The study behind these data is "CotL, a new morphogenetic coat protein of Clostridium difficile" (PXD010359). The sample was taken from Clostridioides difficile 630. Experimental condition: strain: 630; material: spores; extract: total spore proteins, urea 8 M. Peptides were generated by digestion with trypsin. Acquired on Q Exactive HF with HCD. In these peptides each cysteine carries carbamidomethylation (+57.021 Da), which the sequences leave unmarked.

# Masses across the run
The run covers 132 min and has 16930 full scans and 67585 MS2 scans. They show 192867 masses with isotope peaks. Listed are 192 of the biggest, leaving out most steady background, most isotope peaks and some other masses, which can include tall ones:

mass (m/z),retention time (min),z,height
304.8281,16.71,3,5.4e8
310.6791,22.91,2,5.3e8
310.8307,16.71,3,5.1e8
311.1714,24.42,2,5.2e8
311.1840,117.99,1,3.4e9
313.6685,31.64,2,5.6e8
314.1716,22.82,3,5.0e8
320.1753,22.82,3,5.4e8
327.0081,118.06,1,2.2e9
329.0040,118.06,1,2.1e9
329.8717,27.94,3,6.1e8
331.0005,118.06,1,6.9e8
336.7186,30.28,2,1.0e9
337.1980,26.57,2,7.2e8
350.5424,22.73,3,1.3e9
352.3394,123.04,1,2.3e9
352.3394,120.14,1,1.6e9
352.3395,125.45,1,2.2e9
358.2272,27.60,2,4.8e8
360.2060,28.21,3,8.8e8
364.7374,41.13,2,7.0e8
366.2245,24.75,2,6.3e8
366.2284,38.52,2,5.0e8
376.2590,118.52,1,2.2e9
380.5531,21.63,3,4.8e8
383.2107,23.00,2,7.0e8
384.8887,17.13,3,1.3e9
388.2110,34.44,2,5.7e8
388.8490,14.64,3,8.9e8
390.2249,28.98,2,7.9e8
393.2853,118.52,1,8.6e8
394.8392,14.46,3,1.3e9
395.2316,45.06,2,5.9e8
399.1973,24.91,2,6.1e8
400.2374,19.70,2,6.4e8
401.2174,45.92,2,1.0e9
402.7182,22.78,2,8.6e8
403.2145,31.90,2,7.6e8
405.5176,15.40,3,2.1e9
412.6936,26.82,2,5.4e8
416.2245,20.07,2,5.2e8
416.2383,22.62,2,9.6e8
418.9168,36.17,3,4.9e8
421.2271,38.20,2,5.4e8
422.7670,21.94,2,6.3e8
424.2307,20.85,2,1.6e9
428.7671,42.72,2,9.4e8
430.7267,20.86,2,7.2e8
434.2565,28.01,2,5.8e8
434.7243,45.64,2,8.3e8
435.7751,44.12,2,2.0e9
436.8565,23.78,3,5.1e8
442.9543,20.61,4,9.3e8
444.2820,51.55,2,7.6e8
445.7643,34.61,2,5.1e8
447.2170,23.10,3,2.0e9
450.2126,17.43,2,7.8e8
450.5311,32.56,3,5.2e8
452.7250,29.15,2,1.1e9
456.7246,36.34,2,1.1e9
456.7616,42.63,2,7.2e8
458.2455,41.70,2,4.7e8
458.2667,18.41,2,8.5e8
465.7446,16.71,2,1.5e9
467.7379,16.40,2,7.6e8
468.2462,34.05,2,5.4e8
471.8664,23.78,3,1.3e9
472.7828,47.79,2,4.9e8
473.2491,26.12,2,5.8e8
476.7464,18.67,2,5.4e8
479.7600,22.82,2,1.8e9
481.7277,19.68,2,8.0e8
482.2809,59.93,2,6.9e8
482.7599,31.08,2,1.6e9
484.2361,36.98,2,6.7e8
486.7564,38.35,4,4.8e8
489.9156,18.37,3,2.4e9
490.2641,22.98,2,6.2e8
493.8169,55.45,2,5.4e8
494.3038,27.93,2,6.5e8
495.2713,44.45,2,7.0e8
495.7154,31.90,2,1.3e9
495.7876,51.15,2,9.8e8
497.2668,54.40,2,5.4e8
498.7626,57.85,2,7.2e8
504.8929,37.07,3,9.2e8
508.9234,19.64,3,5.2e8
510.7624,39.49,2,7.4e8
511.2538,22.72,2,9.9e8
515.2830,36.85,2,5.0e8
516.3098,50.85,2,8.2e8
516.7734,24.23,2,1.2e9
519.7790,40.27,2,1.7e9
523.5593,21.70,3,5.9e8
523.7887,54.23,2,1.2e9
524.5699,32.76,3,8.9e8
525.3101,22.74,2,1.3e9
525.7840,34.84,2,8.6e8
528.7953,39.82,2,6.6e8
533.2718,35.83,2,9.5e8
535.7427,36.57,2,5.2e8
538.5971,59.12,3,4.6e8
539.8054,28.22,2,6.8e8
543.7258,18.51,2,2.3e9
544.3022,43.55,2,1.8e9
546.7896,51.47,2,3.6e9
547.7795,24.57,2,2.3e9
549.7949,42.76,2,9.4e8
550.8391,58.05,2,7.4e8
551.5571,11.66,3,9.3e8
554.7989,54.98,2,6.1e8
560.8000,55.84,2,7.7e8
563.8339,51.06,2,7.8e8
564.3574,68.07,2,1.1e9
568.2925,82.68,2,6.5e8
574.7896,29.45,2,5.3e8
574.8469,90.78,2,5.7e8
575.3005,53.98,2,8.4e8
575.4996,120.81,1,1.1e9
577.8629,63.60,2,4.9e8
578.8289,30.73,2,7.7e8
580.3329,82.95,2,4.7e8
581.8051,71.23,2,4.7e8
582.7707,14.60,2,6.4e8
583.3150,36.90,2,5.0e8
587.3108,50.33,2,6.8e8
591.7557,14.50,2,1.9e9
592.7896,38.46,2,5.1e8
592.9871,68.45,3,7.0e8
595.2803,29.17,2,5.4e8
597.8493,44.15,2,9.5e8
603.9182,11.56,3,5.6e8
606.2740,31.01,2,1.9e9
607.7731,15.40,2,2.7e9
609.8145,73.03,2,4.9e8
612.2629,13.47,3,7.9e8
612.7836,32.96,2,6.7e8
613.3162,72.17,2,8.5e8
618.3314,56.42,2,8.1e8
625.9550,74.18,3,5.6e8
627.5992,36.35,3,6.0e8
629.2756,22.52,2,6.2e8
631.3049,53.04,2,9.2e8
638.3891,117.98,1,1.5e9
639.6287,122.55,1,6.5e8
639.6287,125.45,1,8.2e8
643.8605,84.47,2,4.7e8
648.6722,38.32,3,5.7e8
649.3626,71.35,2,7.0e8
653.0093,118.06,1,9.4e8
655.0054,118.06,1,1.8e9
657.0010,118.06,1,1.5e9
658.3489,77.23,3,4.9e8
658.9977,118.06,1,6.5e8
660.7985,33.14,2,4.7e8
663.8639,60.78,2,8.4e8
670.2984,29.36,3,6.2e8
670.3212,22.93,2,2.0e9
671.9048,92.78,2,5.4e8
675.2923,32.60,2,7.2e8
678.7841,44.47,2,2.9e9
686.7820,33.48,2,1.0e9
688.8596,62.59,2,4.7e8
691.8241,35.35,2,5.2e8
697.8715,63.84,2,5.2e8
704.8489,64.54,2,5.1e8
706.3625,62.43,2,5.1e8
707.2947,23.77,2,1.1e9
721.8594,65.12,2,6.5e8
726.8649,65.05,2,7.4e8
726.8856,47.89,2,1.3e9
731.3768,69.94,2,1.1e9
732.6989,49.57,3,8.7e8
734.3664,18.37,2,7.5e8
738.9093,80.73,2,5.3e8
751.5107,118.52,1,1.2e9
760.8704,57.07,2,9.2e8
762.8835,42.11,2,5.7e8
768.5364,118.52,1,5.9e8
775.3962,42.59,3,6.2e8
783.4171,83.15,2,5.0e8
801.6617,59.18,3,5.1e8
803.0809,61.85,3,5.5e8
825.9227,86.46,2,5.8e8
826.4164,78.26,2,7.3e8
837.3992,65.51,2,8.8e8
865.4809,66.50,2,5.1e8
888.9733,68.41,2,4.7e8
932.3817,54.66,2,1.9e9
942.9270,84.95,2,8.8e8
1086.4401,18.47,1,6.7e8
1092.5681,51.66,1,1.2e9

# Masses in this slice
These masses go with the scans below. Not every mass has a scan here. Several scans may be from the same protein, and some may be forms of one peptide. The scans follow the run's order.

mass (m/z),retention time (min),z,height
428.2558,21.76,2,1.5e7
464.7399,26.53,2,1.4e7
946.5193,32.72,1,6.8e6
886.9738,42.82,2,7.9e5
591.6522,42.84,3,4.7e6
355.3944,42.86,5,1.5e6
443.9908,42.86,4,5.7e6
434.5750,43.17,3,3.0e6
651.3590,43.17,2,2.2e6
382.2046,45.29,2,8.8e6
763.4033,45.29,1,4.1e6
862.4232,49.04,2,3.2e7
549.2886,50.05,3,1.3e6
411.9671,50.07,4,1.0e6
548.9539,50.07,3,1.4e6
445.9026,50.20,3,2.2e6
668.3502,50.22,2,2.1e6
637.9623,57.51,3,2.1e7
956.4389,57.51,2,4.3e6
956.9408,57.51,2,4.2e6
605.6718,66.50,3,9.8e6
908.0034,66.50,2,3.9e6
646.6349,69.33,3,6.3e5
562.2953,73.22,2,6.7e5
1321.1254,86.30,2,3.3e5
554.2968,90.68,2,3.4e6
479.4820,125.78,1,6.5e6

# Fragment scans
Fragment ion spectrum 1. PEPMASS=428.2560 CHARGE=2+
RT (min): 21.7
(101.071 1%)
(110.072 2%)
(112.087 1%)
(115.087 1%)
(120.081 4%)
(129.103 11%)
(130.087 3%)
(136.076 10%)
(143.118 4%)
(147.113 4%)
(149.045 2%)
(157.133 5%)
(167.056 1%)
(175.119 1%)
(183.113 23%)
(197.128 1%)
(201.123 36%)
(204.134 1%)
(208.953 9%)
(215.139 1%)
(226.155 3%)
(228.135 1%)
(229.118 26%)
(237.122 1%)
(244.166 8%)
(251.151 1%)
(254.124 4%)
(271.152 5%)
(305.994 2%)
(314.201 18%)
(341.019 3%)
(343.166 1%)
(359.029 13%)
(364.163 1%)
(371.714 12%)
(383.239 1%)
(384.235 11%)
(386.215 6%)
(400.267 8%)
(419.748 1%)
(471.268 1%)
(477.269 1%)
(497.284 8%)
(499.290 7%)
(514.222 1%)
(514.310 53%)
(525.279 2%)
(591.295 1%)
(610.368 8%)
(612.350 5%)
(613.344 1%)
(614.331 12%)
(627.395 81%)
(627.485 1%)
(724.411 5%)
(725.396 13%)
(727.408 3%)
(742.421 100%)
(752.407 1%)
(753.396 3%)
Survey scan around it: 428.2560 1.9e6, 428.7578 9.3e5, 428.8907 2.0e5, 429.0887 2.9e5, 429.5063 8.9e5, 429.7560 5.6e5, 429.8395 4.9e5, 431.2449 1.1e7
Candidates:
- LDINRPK, 99%
From: Carbamoyl phosphate synthase large chain (carB1, Q181J0)
Identified fragments: imm(R-17) = 112.087; y1-18 = 129.103; y1-17 = 130.087; y1 = 147.113; a2 = 201.123; y2-18 = 226.155; internal IN = 228.135; b2 = 229.118; y2 = 244.166; internal NR = 271.152; y5^2 = 314.201; y6^2 = 371.714; y3-17 = 383.239; internal INR = 384.235; y3 = 400.267; p-17^2 = 419.748; y4-17 = 497.284; y4 = 514.310; y5-17 = 610.368; b5 = 612.350; y5 = 627.395; y6-18 = 724.411; y6-17 = 725.396; y6 = 742.421

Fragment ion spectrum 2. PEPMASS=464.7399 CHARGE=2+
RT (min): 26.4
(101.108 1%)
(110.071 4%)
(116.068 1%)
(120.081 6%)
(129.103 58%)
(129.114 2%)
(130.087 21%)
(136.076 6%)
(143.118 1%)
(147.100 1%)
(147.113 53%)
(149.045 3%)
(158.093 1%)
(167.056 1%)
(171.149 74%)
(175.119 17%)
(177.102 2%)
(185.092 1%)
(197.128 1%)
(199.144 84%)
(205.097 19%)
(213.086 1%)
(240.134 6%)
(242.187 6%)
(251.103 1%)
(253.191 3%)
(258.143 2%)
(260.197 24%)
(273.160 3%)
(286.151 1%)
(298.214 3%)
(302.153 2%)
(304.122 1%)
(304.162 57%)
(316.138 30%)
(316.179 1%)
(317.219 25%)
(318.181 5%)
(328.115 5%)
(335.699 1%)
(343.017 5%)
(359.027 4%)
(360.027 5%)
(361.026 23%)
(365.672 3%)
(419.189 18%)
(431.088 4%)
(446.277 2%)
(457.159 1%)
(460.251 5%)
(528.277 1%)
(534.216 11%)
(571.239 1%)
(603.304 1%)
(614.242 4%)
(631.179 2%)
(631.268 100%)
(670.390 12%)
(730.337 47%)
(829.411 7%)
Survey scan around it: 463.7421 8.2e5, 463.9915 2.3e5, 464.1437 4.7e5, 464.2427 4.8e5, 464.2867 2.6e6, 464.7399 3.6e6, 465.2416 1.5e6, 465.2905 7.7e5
Candidates:
- VVVPDDER, 99%
From: Carbamoyl phosphate synthase large chain (carB1, Q181J0)
Identified fragments: imm(R) = 129.114; y1-17 = 158.093; a2 = 171.149; y1 = 175.119; internal PD-28 = 185.092; internal VP = 197.128; b2 = 199.144; internal PD = 213.086; y2-18 = 286.151; b3 = 298.214; y2 = 304.162; y5^2 = 316.138; internal PDD = 328.115; y6^2 = 365.672; y3 = 419.189; internal PDDE = 457.159; y4 = 534.216; y5-17 = 614.242; y5 = 631.268; y6 = 730.337; y7 = 829.411

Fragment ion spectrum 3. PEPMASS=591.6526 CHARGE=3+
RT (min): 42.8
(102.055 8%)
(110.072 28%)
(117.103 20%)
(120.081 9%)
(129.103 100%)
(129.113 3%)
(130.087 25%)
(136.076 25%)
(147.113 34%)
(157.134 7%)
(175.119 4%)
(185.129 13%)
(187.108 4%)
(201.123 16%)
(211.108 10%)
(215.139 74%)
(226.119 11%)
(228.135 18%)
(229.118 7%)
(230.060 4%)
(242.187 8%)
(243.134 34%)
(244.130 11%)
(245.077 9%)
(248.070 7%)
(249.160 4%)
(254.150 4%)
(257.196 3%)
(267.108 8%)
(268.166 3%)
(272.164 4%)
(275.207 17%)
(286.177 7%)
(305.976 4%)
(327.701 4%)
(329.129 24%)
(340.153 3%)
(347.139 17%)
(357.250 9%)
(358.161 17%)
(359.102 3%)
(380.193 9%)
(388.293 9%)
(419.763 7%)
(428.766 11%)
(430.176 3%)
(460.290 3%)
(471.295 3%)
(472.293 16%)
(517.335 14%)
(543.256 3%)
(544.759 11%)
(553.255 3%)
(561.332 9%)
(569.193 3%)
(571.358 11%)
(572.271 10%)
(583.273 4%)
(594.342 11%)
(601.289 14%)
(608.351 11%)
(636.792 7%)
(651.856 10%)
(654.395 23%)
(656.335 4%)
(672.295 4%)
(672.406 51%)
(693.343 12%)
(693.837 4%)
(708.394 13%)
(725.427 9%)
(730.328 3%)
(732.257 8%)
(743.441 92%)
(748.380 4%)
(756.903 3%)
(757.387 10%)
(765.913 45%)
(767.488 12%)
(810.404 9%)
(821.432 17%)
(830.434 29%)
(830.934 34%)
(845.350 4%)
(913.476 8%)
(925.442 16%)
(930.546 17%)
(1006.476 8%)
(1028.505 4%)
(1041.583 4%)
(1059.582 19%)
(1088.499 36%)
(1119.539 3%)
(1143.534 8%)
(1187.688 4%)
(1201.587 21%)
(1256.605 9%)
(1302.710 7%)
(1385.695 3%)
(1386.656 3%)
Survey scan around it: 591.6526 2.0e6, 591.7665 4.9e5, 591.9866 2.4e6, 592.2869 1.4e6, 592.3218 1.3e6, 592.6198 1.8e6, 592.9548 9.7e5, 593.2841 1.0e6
Candidates:
- IEDLDKEYLHELKK, 99%
From: Carbamoyl phosphate synthase large chain (carB1, Q181J0)
Identified fragments: imm(E) = 102.055; imm(H) = 110.072; y1-18 = 129.103; y1-17 = 130.087; imm(Y) = 136.076; y1 = 147.113; a2 = 215.139; b2 = 243.134; y2-18 = 257.196; y2 = 275.207; y5^2 = 327.701; b3-18 = 340.153; b3 = 358.161; internal LHE = 380.193; y3 = 388.293; y4 = 517.335; internal EYLH = 543.256; y9^2 = 594.342; y10^2 = 651.856; y5 = 654.395; y11^2 = 708.394; y12-18^2 = 756.903; y12^2 = 765.913; y6 = 767.488; y13-18^2 = 821.432; y13^2 = 830.434; y13^2 M+1 = 830.934; y7 = 930.546; b8 = 1006.476; y8-18 = 1041.583; y8 = 1059.582; y9 = 1187.688; b10 = 1256.605; y10 = 1302.710

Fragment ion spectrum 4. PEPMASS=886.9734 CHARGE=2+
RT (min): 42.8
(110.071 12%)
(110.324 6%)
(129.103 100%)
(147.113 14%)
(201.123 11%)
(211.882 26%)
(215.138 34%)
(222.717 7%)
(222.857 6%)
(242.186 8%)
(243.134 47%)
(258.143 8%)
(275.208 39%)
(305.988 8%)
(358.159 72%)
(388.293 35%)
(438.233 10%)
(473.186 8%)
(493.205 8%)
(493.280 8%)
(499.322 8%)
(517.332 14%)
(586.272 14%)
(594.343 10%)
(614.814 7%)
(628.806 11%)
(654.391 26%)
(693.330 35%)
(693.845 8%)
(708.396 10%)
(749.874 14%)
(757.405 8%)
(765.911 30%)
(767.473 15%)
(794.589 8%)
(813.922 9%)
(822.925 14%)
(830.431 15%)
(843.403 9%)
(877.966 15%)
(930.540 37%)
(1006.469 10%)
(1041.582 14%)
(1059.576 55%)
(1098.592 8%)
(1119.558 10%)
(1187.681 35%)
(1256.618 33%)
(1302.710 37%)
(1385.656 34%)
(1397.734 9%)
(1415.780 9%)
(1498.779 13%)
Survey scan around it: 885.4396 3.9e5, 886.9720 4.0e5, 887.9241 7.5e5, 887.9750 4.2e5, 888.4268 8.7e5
The same neutral mass as scan 3, at another charge and at about the same time. Shared peaks include that scan's y7, y8, y9, y9^2, y10, y11^2, y12^2 and y13^2.
Candidates:
- IEDLDKEYLHELKK, 99%
From: Carbamoyl phosphate synthase large chain (carB1, Q181J0)
Identified fragments: imm(H) = 110.071; y1-18 = 129.103; y1 = 147.113; a2 = 215.138; internal LK = 242.186; b2 = 243.134; internal KE = 258.143; y2 = 275.208; b3 = 358.159; y3 = 388.293; internal EDLD = 473.186; internal LHEL = 493.280; y4-18 = 499.322; y4 = 517.332; b5 = 586.272; y9^2 = 594.343; b10^2 = 628.806; y5 = 654.391; b11^2 = 693.330; y11^2 = 708.396; b12^2 = 749.874; y12-17^2 = 757.405; y12^2 = 765.911; y6 = 767.473; b13^2 = 813.922; y13^2 = 830.431; b7 = 843.403; p-18^2 = 877.966; y7 = 930.540; b8 = 1006.469; y8-18 = 1041.582; y8 = 1059.576; b9 = 1119.558; y9 = 1187.681; b10 = 1256.618; y10 = 1302.710; b11 = 1385.656; y11 = 1415.780

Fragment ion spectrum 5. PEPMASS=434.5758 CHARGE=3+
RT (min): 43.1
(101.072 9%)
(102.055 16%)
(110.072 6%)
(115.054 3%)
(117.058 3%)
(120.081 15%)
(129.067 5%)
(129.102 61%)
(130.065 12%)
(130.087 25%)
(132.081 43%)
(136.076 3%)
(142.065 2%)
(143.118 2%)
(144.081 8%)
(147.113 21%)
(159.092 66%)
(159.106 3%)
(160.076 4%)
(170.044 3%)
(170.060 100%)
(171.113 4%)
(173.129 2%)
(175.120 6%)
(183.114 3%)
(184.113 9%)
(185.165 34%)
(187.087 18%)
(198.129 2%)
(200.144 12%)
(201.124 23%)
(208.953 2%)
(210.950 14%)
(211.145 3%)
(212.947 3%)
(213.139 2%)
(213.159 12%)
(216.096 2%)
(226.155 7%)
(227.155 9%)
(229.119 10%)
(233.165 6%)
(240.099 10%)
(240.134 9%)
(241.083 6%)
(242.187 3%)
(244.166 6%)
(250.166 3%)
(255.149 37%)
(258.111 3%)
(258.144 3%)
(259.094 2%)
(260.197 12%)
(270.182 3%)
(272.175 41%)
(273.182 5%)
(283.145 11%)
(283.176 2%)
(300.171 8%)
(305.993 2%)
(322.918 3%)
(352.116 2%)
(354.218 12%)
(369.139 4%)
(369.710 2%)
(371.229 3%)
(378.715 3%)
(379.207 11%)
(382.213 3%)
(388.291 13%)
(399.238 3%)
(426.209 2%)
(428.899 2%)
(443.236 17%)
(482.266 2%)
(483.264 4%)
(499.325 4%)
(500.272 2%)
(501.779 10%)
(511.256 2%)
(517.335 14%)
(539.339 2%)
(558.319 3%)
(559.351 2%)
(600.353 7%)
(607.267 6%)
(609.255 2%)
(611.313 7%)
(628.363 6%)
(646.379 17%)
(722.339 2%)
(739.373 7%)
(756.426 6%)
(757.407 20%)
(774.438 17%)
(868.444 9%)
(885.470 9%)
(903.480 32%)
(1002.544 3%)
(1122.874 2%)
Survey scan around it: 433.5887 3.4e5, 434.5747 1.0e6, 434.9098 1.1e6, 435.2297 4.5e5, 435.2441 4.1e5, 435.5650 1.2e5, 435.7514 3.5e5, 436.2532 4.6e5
Candidates:
- WIVEQEEKLK, 99%
From: Carbamoyl phosphate synthase large chain (carB1, Q181J0)
Identified fragments: imm(Q) = 101.072; imm(E) = 102.055; y1-18 = 129.102; y1-17 = 130.087; y1 = 147.113; imm(W) = 159.092; y2-18 = 242.187; y4-18^2 = 250.166; y2 = 260.197; a2 = 272.175; b2 = 300.171; internal EKL = 371.229; y6-18^2 = 378.715; y6-17^2 = 379.207; y3 = 388.291; b3 = 399.238; p-17^3 = 428.899; y7-18^2 = 443.236; y4-18 = 499.325; internal EEKL = 500.272; y8^2 = 501.779; y4 = 517.335; y9^2 = 558.319; y5-18 = 628.363; y5 = 646.379; y6-18 = 756.426; y6-17 = 757.407; y6 = 774.438; y7-18 = 885.470; y7 = 903.480; y8 = 1002.544

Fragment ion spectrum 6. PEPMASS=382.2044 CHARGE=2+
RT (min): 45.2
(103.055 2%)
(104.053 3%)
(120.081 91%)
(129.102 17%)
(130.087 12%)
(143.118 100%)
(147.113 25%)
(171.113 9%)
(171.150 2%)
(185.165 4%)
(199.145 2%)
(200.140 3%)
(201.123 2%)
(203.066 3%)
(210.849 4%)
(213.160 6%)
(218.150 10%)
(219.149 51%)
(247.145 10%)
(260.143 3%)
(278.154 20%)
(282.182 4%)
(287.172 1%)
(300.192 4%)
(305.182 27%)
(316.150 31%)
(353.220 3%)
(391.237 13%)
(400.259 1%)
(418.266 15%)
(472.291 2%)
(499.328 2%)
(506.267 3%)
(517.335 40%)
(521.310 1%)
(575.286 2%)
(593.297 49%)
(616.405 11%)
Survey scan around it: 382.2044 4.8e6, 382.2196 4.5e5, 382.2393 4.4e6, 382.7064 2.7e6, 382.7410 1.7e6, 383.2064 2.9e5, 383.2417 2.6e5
Candidates:
- GISDLMK, 99%
From: Carbamoyl phosphate synthase large chain (carB1, Q181J0)
Identified fragments: imm(M) = 104.053; y1-18 = 129.102; y1-17 = 130.087; a2 = 143.118; y1 = 147.113; b2 = 171.113; internal IS = 201.123; internal SD = 203.066; y2-18 = 260.143; y2 = 278.154; internal ISD = 316.150; y3 = 391.237; y4 = 506.267; y5-18 = 575.286; y5 = 593.297
Apparently also in the isolation window: FVVLSAK [z=2] - y2 = 218.150; b2 = 247.145; y3 = 305.182; y4 = 418.266; y5 = 517.335; y6 = 616.405

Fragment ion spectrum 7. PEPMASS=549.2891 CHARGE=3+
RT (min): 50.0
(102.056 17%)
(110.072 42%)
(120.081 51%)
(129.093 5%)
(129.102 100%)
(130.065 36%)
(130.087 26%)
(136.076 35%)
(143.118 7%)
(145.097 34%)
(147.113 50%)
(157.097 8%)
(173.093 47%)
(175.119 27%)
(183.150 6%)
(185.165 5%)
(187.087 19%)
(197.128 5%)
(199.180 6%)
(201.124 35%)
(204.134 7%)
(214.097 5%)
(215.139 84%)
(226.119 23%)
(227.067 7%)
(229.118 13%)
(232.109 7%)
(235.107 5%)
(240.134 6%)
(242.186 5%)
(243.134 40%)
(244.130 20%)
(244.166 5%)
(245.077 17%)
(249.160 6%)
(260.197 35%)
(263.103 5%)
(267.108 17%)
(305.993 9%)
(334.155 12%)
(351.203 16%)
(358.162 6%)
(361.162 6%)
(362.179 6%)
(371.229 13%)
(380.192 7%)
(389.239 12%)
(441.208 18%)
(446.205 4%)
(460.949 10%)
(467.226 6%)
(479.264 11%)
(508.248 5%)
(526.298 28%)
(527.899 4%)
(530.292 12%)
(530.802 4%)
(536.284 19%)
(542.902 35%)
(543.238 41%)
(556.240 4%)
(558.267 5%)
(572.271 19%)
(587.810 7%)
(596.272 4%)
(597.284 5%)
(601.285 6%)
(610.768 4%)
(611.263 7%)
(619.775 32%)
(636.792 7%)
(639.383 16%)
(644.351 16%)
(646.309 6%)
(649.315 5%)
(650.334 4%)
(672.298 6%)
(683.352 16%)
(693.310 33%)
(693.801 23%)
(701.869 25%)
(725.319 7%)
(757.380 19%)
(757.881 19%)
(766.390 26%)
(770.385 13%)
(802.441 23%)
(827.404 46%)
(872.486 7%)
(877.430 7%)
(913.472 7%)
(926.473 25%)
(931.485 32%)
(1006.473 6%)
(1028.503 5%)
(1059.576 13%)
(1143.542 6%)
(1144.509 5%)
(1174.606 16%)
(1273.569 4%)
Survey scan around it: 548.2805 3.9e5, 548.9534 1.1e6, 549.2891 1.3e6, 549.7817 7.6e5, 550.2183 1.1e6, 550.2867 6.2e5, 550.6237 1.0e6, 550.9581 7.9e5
Candidates:
- IEDLDKEYLHELK selected as M+1, 99%
From: Carbamoyl phosphate synthase large chain (carB1, Q181J0)
Identified fragments: imm(E) = 102.056; imm(H) = 110.072; y1-18 = 129.102; y1-17 = 130.087; imm(Y) = 136.076; y1 = 147.113; a2 = 215.139; y2-18 = 242.186; b2 = 243.134; y2 = 260.197; b3 = 358.162; internal LHE-18 = 362.179; y3-18 = 371.229; internal LHE = 380.192; y3 = 389.239; y4 = 526.298; y8^2 = 530.292; y9^2 = 587.810; y5 = 639.383; y10^2 = 644.351; y11^2 = 701.869; y12-18^2 = 757.380; y12-17^2 = 757.881; y12^2 = 766.390; y6 = 802.441; y7-18 = 913.472; y7 = 931.485; b8 = 1006.473; y8 = 1059.576; y9 = 1174.606

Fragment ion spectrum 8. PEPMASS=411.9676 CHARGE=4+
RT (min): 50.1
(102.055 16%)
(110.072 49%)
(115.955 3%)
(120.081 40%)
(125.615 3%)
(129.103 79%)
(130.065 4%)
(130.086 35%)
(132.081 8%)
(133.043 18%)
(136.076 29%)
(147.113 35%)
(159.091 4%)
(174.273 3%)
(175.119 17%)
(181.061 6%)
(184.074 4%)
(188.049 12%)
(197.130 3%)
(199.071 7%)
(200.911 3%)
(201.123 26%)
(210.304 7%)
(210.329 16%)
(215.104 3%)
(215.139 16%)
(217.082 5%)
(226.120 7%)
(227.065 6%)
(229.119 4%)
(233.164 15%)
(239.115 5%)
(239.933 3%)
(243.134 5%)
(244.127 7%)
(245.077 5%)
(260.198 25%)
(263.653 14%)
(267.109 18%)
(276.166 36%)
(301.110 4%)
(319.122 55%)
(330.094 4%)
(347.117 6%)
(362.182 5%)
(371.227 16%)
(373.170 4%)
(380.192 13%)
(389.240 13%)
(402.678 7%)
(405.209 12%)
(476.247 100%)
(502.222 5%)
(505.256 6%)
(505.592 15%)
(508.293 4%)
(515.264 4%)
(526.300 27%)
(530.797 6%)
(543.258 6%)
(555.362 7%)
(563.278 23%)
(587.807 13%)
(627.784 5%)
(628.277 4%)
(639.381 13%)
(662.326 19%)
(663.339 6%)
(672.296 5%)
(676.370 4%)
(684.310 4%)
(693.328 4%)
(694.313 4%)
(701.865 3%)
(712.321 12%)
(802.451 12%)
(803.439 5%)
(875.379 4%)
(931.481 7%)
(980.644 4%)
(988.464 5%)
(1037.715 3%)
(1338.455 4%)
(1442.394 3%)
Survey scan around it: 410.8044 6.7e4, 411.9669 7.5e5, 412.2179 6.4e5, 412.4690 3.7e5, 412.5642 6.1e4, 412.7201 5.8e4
Against scan 4, the neutral mass is about 128.09 Da lighter. The peaks in common include that scan's b2, b11^2 and y1. Moved by the same mass: that scan's y3 to 260.198 (y2 here), y4 to 389.240 (y3 here), y5 to 526.300 (y4 here), y6 to 639.381 (y5 here), y7 to 802.451 (y6 here).
Candidates:
- IEDLDKEYLHELK, 99%
From: Carbamoyl phosphate synthase large chain (carB1, Q181J0)
Identified fragments: imm(E) = 102.055; imm(H) = 110.072; y1-18 = 129.103; y1-17 = 130.086; imm(Y) = 136.076; y1 = 147.113; a2 = 215.139; b2 = 243.134; y2 = 260.198; y4^2 = 263.653; internal LHE-18 = 362.182; y3-18 = 371.227; internal DKE = 373.170; internal LHE = 380.192; y3 = 389.240; y4-18 = 508.293; y4 = 526.300; internal EYLH = 543.258; y9^2 = 587.807; y5 = 639.381; b11^2 = 693.328; y11^2 = 701.865; y6 = 802.451; y7 = 931.481; b8-18 = 988.464

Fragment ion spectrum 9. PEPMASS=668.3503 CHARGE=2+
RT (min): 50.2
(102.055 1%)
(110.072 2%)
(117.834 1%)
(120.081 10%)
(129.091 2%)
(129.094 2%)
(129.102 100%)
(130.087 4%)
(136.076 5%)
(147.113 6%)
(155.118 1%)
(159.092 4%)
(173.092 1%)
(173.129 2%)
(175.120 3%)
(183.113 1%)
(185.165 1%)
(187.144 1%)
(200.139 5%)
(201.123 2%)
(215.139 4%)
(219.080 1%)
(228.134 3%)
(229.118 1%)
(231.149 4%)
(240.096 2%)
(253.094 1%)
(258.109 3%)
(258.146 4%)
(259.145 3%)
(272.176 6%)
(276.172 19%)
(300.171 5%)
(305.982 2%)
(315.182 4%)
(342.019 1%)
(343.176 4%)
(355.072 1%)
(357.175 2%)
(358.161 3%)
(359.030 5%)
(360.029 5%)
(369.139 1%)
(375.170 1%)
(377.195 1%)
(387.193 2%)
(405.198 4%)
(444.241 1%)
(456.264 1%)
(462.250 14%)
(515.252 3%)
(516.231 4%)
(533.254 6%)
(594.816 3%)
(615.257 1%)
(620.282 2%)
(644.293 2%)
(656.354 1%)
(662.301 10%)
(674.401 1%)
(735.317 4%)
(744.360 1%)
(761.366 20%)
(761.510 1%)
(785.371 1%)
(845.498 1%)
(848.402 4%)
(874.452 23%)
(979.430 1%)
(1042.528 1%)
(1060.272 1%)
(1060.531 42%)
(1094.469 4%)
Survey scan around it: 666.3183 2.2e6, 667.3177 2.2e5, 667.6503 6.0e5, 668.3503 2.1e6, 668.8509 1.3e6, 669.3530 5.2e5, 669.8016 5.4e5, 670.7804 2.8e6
Candidates:
- FKWIVEQEEK, 99%
From: Carbamoyl phosphate synthase large chain (carB1, Q181J0)
Identified fragments: imm(E) = 102.055; imm(F) = 120.081; y1-18 = 129.102; y1-17 = 130.087; y1 = 147.113; imm(W) = 159.092; internal VE-28 = 201.123; internal VE = 229.118; internal EQ-18 = 240.096; internal EQ = 258.109; y2-18 = 258.146; b2-17 = 259.145; internal WI-28 = 272.176; b2 = 276.172; internal WI = 300.171; internal KW = 315.182; internal VEQ = 357.175; y3-18 = 387.193; y3 = 405.198; b3-18 = 444.241; b3 = 462.250; y4-18 = 515.252; y4-17 = 516.231; y4 = 533.254; y9^2 = 594.816; y5-18 = 644.293; y5 = 662.301; b5 = 674.401; y6 = 761.366; y7 = 874.452; b8-18 = 1042.528; b8 = 1060.531

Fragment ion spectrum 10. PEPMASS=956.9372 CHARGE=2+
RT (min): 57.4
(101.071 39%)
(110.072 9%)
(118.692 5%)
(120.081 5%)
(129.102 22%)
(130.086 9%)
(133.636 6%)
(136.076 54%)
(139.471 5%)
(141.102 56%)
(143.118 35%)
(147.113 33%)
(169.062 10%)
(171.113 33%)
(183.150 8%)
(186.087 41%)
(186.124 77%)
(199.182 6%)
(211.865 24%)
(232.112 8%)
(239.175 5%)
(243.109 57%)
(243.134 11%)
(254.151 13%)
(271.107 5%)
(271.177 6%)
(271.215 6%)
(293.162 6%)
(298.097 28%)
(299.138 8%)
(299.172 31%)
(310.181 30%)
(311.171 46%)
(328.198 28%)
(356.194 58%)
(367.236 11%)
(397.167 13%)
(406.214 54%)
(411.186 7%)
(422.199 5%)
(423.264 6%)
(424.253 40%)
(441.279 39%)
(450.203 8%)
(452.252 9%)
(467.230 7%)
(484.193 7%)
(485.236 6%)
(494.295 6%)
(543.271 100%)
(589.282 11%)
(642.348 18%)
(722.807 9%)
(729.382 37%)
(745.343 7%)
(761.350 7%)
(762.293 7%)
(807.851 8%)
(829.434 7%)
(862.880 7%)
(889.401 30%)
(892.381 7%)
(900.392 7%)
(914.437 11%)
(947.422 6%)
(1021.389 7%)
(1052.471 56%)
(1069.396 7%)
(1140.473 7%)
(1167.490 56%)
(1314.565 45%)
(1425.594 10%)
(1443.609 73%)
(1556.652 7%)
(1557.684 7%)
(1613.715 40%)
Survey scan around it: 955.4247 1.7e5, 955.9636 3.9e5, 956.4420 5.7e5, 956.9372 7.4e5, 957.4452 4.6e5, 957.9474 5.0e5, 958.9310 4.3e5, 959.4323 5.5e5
Candidates:
- IGQGIEFDYCSVHCVK selected as M+1, 99%
From: Carbamoyl phosphate synthase large chain (carB1, Q181J0)
Identified fragments: imm(Q) = 101.071; imm(H) = 110.072; imm(F) = 120.081; y1-18 = 129.102; y1-17 = 130.086; imm(Y) = 136.076; a2 = 143.118; y1 = 147.113; b2 = 171.113; internal GQ = 186.087; internal GQG = 243.109; internal IE = 243.134; a3 = 271.177; internal HC = 298.097; b3 = 299.172; a4 = 328.198; b4 = 356.194; internal VHC = 397.167; y3 = 406.214; b5-17 = 452.252; y4 = 543.271; y5 = 642.348; y6 = 729.382; y14-17^2 = 862.880; y7 = 889.401; y8 = 1052.471; y9 = 1167.490; y10 = 1314.565; y11-18 = 1425.594; y11 = 1443.609; y13 = 1613.715

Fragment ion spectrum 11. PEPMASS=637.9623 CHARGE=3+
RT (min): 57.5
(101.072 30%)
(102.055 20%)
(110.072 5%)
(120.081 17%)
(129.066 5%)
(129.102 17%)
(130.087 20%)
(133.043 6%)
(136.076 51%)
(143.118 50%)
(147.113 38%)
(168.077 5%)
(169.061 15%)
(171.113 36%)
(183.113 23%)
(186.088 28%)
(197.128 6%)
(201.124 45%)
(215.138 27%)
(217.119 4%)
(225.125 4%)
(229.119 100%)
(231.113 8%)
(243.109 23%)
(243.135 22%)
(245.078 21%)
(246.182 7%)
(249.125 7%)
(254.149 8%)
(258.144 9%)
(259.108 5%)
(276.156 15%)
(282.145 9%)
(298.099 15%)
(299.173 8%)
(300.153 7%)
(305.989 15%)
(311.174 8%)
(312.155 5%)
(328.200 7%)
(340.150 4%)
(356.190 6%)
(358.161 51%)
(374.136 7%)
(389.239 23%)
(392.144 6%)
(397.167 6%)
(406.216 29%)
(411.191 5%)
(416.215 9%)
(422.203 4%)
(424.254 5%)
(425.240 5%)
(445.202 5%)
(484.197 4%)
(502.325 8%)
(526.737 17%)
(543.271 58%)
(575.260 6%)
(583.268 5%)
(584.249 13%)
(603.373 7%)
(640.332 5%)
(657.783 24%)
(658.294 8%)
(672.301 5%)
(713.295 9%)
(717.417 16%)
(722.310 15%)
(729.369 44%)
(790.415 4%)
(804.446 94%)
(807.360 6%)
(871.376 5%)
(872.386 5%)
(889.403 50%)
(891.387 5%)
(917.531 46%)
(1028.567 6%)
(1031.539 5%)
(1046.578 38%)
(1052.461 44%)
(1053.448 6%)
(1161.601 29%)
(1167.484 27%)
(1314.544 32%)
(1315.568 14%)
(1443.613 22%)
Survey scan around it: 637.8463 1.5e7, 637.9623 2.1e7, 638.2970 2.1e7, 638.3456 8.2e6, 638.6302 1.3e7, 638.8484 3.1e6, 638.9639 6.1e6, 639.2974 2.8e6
Candidates:
- IGQGIEFDYCSVHCVK, 99%
From: Carbamoyl phosphate synthase large chain (carB1, Q181J0)
Identified fragments: imm(Q) = 101.072; imm(E) = 102.055; imm(H) = 110.072; imm(F) = 120.081; y1-18 = 129.102; y1-17 = 130.087; imm(C(cam)) = 133.043; imm(Y) = 136.076; a2 = 143.118; y1 = 147.113; b2 = 171.113; internal GQ = 186.088; internal IE-28 = 215.138; internal IE-18 = 225.125; internal GQG = 243.109; internal IE = 243.135; y2 = 246.182; b3-17 = 282.145; internal HC = 298.099; b3 = 299.173; internal GIE = 300.153; a4 = 328.200; b4 = 356.190; internal EFD-18 = 374.136; internal EFD = 392.144; internal VHC = 397.167; y3 = 406.216; y7^2 = 445.202; internal CSVH = 484.197; y8^2 = 526.737; y4 = 543.271; y9^2 = 584.249; y10^2 = 657.783; y11-18^2 = 713.295; y11^2 = 722.310; y6 = 729.369; y13^2 = 807.360; y14^2 = 871.376; y7-17 = 872.386; y7 = 889.403; y15-17^2 = 891.387; y8 = 1052.461; y9 = 1167.484; y10 = 1314.544; y11 = 1443.613
Apparently also in the isolation window: LDELSNTLIEK [z=2] - b2 = 229.119; y2 = 276.156; b3 = 358.161; y3 = 389.239; y4 = 502.325; y5 = 603.373; y6 = 717.417; y7 = 804.446; y8 = 917.531; y9 = 1046.578; y10 = 1161.601

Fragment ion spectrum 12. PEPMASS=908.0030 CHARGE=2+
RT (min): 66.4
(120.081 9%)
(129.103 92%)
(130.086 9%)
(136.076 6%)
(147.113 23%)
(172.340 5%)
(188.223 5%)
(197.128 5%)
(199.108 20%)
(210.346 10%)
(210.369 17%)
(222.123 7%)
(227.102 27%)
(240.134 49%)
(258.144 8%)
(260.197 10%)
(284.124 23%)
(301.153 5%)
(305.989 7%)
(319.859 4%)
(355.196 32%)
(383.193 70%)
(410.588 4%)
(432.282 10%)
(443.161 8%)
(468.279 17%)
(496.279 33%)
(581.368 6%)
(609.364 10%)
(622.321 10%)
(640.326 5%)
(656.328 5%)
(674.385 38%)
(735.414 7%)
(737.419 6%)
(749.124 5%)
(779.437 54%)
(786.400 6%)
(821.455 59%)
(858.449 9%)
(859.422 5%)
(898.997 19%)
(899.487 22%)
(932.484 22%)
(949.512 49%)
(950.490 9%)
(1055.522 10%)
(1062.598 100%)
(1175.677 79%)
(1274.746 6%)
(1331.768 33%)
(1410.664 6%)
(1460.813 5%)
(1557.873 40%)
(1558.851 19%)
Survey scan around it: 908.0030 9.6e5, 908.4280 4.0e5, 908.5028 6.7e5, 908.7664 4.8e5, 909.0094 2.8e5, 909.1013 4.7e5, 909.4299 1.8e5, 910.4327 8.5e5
Candidates:
- EKPEGVILQFGGQTAIK, 99%
From: Carbamoyl phosphate synthase large chain (carB1, Q181J0)
Identified fragments: imm(F) = 120.081; y1-18 = 129.103; y1-17 = 130.086; y1 = 147.113; internal PE-28 = 199.108; internal PE = 227.102; b2-18 = 240.134; b2 = 258.144; y2 = 260.197; internal PEG = 284.124; internal QTA = 301.153; b3 = 355.196; internal PEGV = 383.193; y4 = 432.282; internal PEGVI = 496.279; internal PEGVIL = 609.364; b6-18 = 622.321; b6 = 640.326; y7 = 674.385; y15^2 = 779.437; y8 = 821.455; p-18^2 = 898.997; p-17^2 = 899.487; y9-17 = 932.484; y9 = 949.512; y10 = 1062.598; y11 = 1175.677; y12 = 1274.746; y13 = 1331.768; y14 = 1460.813; y15 = 1557.873

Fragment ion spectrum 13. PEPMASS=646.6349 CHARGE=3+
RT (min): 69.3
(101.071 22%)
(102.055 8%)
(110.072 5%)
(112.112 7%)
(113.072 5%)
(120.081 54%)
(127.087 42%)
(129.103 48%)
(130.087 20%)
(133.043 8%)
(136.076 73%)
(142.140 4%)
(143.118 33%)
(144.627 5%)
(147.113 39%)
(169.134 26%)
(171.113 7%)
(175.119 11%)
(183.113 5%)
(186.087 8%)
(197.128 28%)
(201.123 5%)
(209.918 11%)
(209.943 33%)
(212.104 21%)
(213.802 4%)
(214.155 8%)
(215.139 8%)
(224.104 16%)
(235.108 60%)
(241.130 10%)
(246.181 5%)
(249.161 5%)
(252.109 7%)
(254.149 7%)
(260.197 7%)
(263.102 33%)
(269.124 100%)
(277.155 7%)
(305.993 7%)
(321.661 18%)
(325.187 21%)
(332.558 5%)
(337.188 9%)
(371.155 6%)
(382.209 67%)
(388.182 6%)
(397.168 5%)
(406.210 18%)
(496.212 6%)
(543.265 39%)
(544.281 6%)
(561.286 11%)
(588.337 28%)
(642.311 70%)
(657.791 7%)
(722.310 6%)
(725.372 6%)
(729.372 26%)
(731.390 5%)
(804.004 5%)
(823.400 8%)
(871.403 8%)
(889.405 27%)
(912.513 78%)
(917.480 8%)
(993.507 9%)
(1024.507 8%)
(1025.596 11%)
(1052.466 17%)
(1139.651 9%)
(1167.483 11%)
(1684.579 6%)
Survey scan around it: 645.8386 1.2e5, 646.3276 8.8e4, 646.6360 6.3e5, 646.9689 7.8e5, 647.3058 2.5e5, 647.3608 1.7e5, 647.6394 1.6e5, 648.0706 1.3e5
Against scan 11, this peptide measures about 26.02 Da heavier. The peaks in common include that scan's y3, y4, y6, y7, y8, y9, y10^2 and y11^2. Shifted by that mass: scan 11's b2 to 197.128, b3 to 325.187, b4 to 382.209.
Candidates:
- [Delta:H(2)C(2)]-IGQGIEFDYCSVHCVK, 90%
From: Carbamoyl phosphate synthase large chain (carB1, Q181J0)
Identified fragments: imm(Q) = 101.071; imm(E) = 102.055; imm(H) = 110.072; a1 = 112.112; imm(F) = 120.081; y1-18 = 129.103; y1-17 = 130.087; imm(C(cam)) = 133.043; imm(Y) = 136.076; y1 = 147.113; a2 = 169.134; b2 = 197.128; y2 = 246.181; b3 = 325.187; b4 = 382.209; internal VHC = 397.168; y3 = 406.210; y4 = 543.265; y10^2 = 657.791; y11^2 = 722.310; y6 = 729.372; y14^2 = 871.403; y7 = 889.405; y8 = 1052.466; y9 = 1167.483

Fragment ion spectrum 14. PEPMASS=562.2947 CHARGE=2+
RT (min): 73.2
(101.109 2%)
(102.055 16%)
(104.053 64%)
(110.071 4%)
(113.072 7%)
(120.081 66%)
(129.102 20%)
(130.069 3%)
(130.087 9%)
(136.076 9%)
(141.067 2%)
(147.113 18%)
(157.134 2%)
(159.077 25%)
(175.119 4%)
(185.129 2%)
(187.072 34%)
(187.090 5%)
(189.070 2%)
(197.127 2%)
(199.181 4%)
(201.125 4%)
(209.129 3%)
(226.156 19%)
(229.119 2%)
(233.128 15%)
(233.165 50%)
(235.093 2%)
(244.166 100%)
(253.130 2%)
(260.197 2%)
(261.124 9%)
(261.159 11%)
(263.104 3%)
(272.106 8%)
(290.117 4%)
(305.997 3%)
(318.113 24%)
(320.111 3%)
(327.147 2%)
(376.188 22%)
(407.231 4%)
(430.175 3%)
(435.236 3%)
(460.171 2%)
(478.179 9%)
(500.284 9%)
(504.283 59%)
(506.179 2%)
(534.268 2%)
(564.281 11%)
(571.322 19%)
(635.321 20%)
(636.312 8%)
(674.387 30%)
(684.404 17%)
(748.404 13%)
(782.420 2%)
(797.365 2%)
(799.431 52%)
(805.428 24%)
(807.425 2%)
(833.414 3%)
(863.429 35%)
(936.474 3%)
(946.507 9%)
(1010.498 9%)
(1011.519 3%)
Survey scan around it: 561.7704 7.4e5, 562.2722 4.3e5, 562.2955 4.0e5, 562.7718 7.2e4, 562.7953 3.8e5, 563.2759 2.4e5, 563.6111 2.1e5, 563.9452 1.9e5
Candidates:
- LFDLAEM[Oxidation]IR, 99%
From: Carbamoyl phosphate synthase large chain (carB1, Q181J0)
Identified fragments: imm(E) = 102.055; imm(M) = 104.053; imm(F) = 120.081; y1 = 175.119; a2 = 233.165; b2 = 261.159; b3 = 376.188; y3 = 435.236; y4-64 = 500.284; y4 = 564.281; y5-64 = 571.322; y5 = 635.321; y6-64 = 684.404; y6 = 748.404; y7-64 = 799.431; y7 = 863.429; y8-64 = 946.507; y8 = 1010.498

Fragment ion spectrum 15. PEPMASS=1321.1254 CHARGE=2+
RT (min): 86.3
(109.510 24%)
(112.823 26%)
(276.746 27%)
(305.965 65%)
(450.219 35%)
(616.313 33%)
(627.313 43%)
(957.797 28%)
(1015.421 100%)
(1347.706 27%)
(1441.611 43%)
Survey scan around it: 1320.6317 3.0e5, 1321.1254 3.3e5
Candidates:
- MGIETIIVNNNPETVSTDFDTSDK selected as M+1, 55%
From: Carbamoyl phosphate synthase large chain (carB1, Q181J0), if the peptide is right
Identified fragments: y4 = 450.219; b6-18 = 627.313; y9 = 1015.421; y13 = 1441.611

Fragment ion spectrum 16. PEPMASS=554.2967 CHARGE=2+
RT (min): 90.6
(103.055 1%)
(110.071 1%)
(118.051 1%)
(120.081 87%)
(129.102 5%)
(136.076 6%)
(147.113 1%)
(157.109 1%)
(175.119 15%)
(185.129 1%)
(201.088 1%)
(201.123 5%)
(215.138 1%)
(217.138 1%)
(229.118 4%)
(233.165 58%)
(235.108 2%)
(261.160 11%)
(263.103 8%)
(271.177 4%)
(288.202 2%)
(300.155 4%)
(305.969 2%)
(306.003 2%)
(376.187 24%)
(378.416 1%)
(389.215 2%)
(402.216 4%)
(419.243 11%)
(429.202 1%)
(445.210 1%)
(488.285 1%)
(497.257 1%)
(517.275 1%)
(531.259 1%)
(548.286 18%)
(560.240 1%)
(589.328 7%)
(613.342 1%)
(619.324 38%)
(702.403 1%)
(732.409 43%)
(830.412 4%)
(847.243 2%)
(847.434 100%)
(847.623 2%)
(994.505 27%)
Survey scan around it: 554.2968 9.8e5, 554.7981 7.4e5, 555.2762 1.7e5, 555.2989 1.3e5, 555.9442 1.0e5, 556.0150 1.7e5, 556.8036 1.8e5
Relative to scan 14, the neutral mass is about 16.00 Da lighter. Shared peaks include scan 14's b2, b3 and y1. Shifted by that mass: scan 14's y3 to 419.243, y4 to 548.286, y5 to 619.324, y6 to 732.409, y7 to 847.434.
Candidates:
- LFDLAEMIR, 99%
From: Carbamoyl phosphate synthase large chain (carB1, Q181J0)
Identified fragments: imm(F) = 120.081; y1-18 = 157.109; y1 = 175.119; internal LA = 185.129; internal AE = 201.088; internal DL-28 = 201.123; internal DL = 229.118; a2 = 233.165; internal FD-28 = 235.108; b2 = 261.160; internal FD = 263.103; y2-17 = 271.177; y2 = 288.202; internal DLA = 300.155; b3 = 376.187; y3-17 = 402.216; y3 = 419.243; internal LAEM = 445.210; y4-17 = 531.259; y4 = 548.286; y5 = 619.324; y6 = 732.409; y7-17 = 830.412; y7 = 847.434; y8 = 994.505

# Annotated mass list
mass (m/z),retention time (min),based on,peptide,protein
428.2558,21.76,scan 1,LDINRPK,carB1
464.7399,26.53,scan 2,VVVPDDER,carB1
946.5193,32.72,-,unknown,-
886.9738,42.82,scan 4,IEDLDKEYLHELKK,carB1
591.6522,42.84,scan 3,IEDLDKEYLHELKK,carB1
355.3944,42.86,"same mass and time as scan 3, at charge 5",IEDLDKEYLHELKK,carB1
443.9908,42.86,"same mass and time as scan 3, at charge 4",IEDLDKEYLHELKK,carB1
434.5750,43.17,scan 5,WIVEQEEKLK,carB1
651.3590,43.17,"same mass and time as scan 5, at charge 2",WIVEQEEKLK,carB1
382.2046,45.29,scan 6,GISDLMK,carB1
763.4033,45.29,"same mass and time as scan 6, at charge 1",GISDLMK,carB1
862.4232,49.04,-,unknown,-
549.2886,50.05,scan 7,IEDLDKEYLHELK selected as M+1,carB1
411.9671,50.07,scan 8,IEDLDKEYLHELK,carB1
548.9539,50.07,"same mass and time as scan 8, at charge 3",IEDLDKEYLHELK,carB1
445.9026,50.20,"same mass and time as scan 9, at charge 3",FKWIVEQEEK,carB1
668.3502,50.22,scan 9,FKWIVEQEEK,carB1
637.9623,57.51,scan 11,IGQGIEFDYCSVHCVK,carB1
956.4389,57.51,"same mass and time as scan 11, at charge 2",IGQGIEFDYCSVHCVK,carB1
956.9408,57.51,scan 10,IGQGIEFDYCSVHCVK selected as M+1,carB1
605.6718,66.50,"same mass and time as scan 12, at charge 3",EKPEGVILQFGGQTAIK,carB1
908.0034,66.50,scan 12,EKPEGVILQFGGQTAIK,carB1
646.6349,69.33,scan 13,[Delta:H(2)C(2)]-IGQGIEFDYCSVHCVK,carB1
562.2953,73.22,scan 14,LFDLAEM[Oxidation]IR,carB1
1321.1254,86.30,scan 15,MGIETIIVNNNPETVSTDFDTSDK selected as M+1 (uncertain),"carB1, if the peptide is right"
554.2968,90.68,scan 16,LFDLAEMIR,carB1
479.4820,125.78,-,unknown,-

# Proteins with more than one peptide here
- Scans 1, 2, 3, 4, 5, 6, 7, 8, 9, 10, 11, 12, 13, 14 and 16: 10 peptides of Carbamoyl phosphate synthase large chain (carB1, Q181J0). These scans cover residues 424-440, 462-473, 477-490, 497-503, 567-582, 628-644 and 680-686 of its 1068 residues. Scan 15 may belong here too.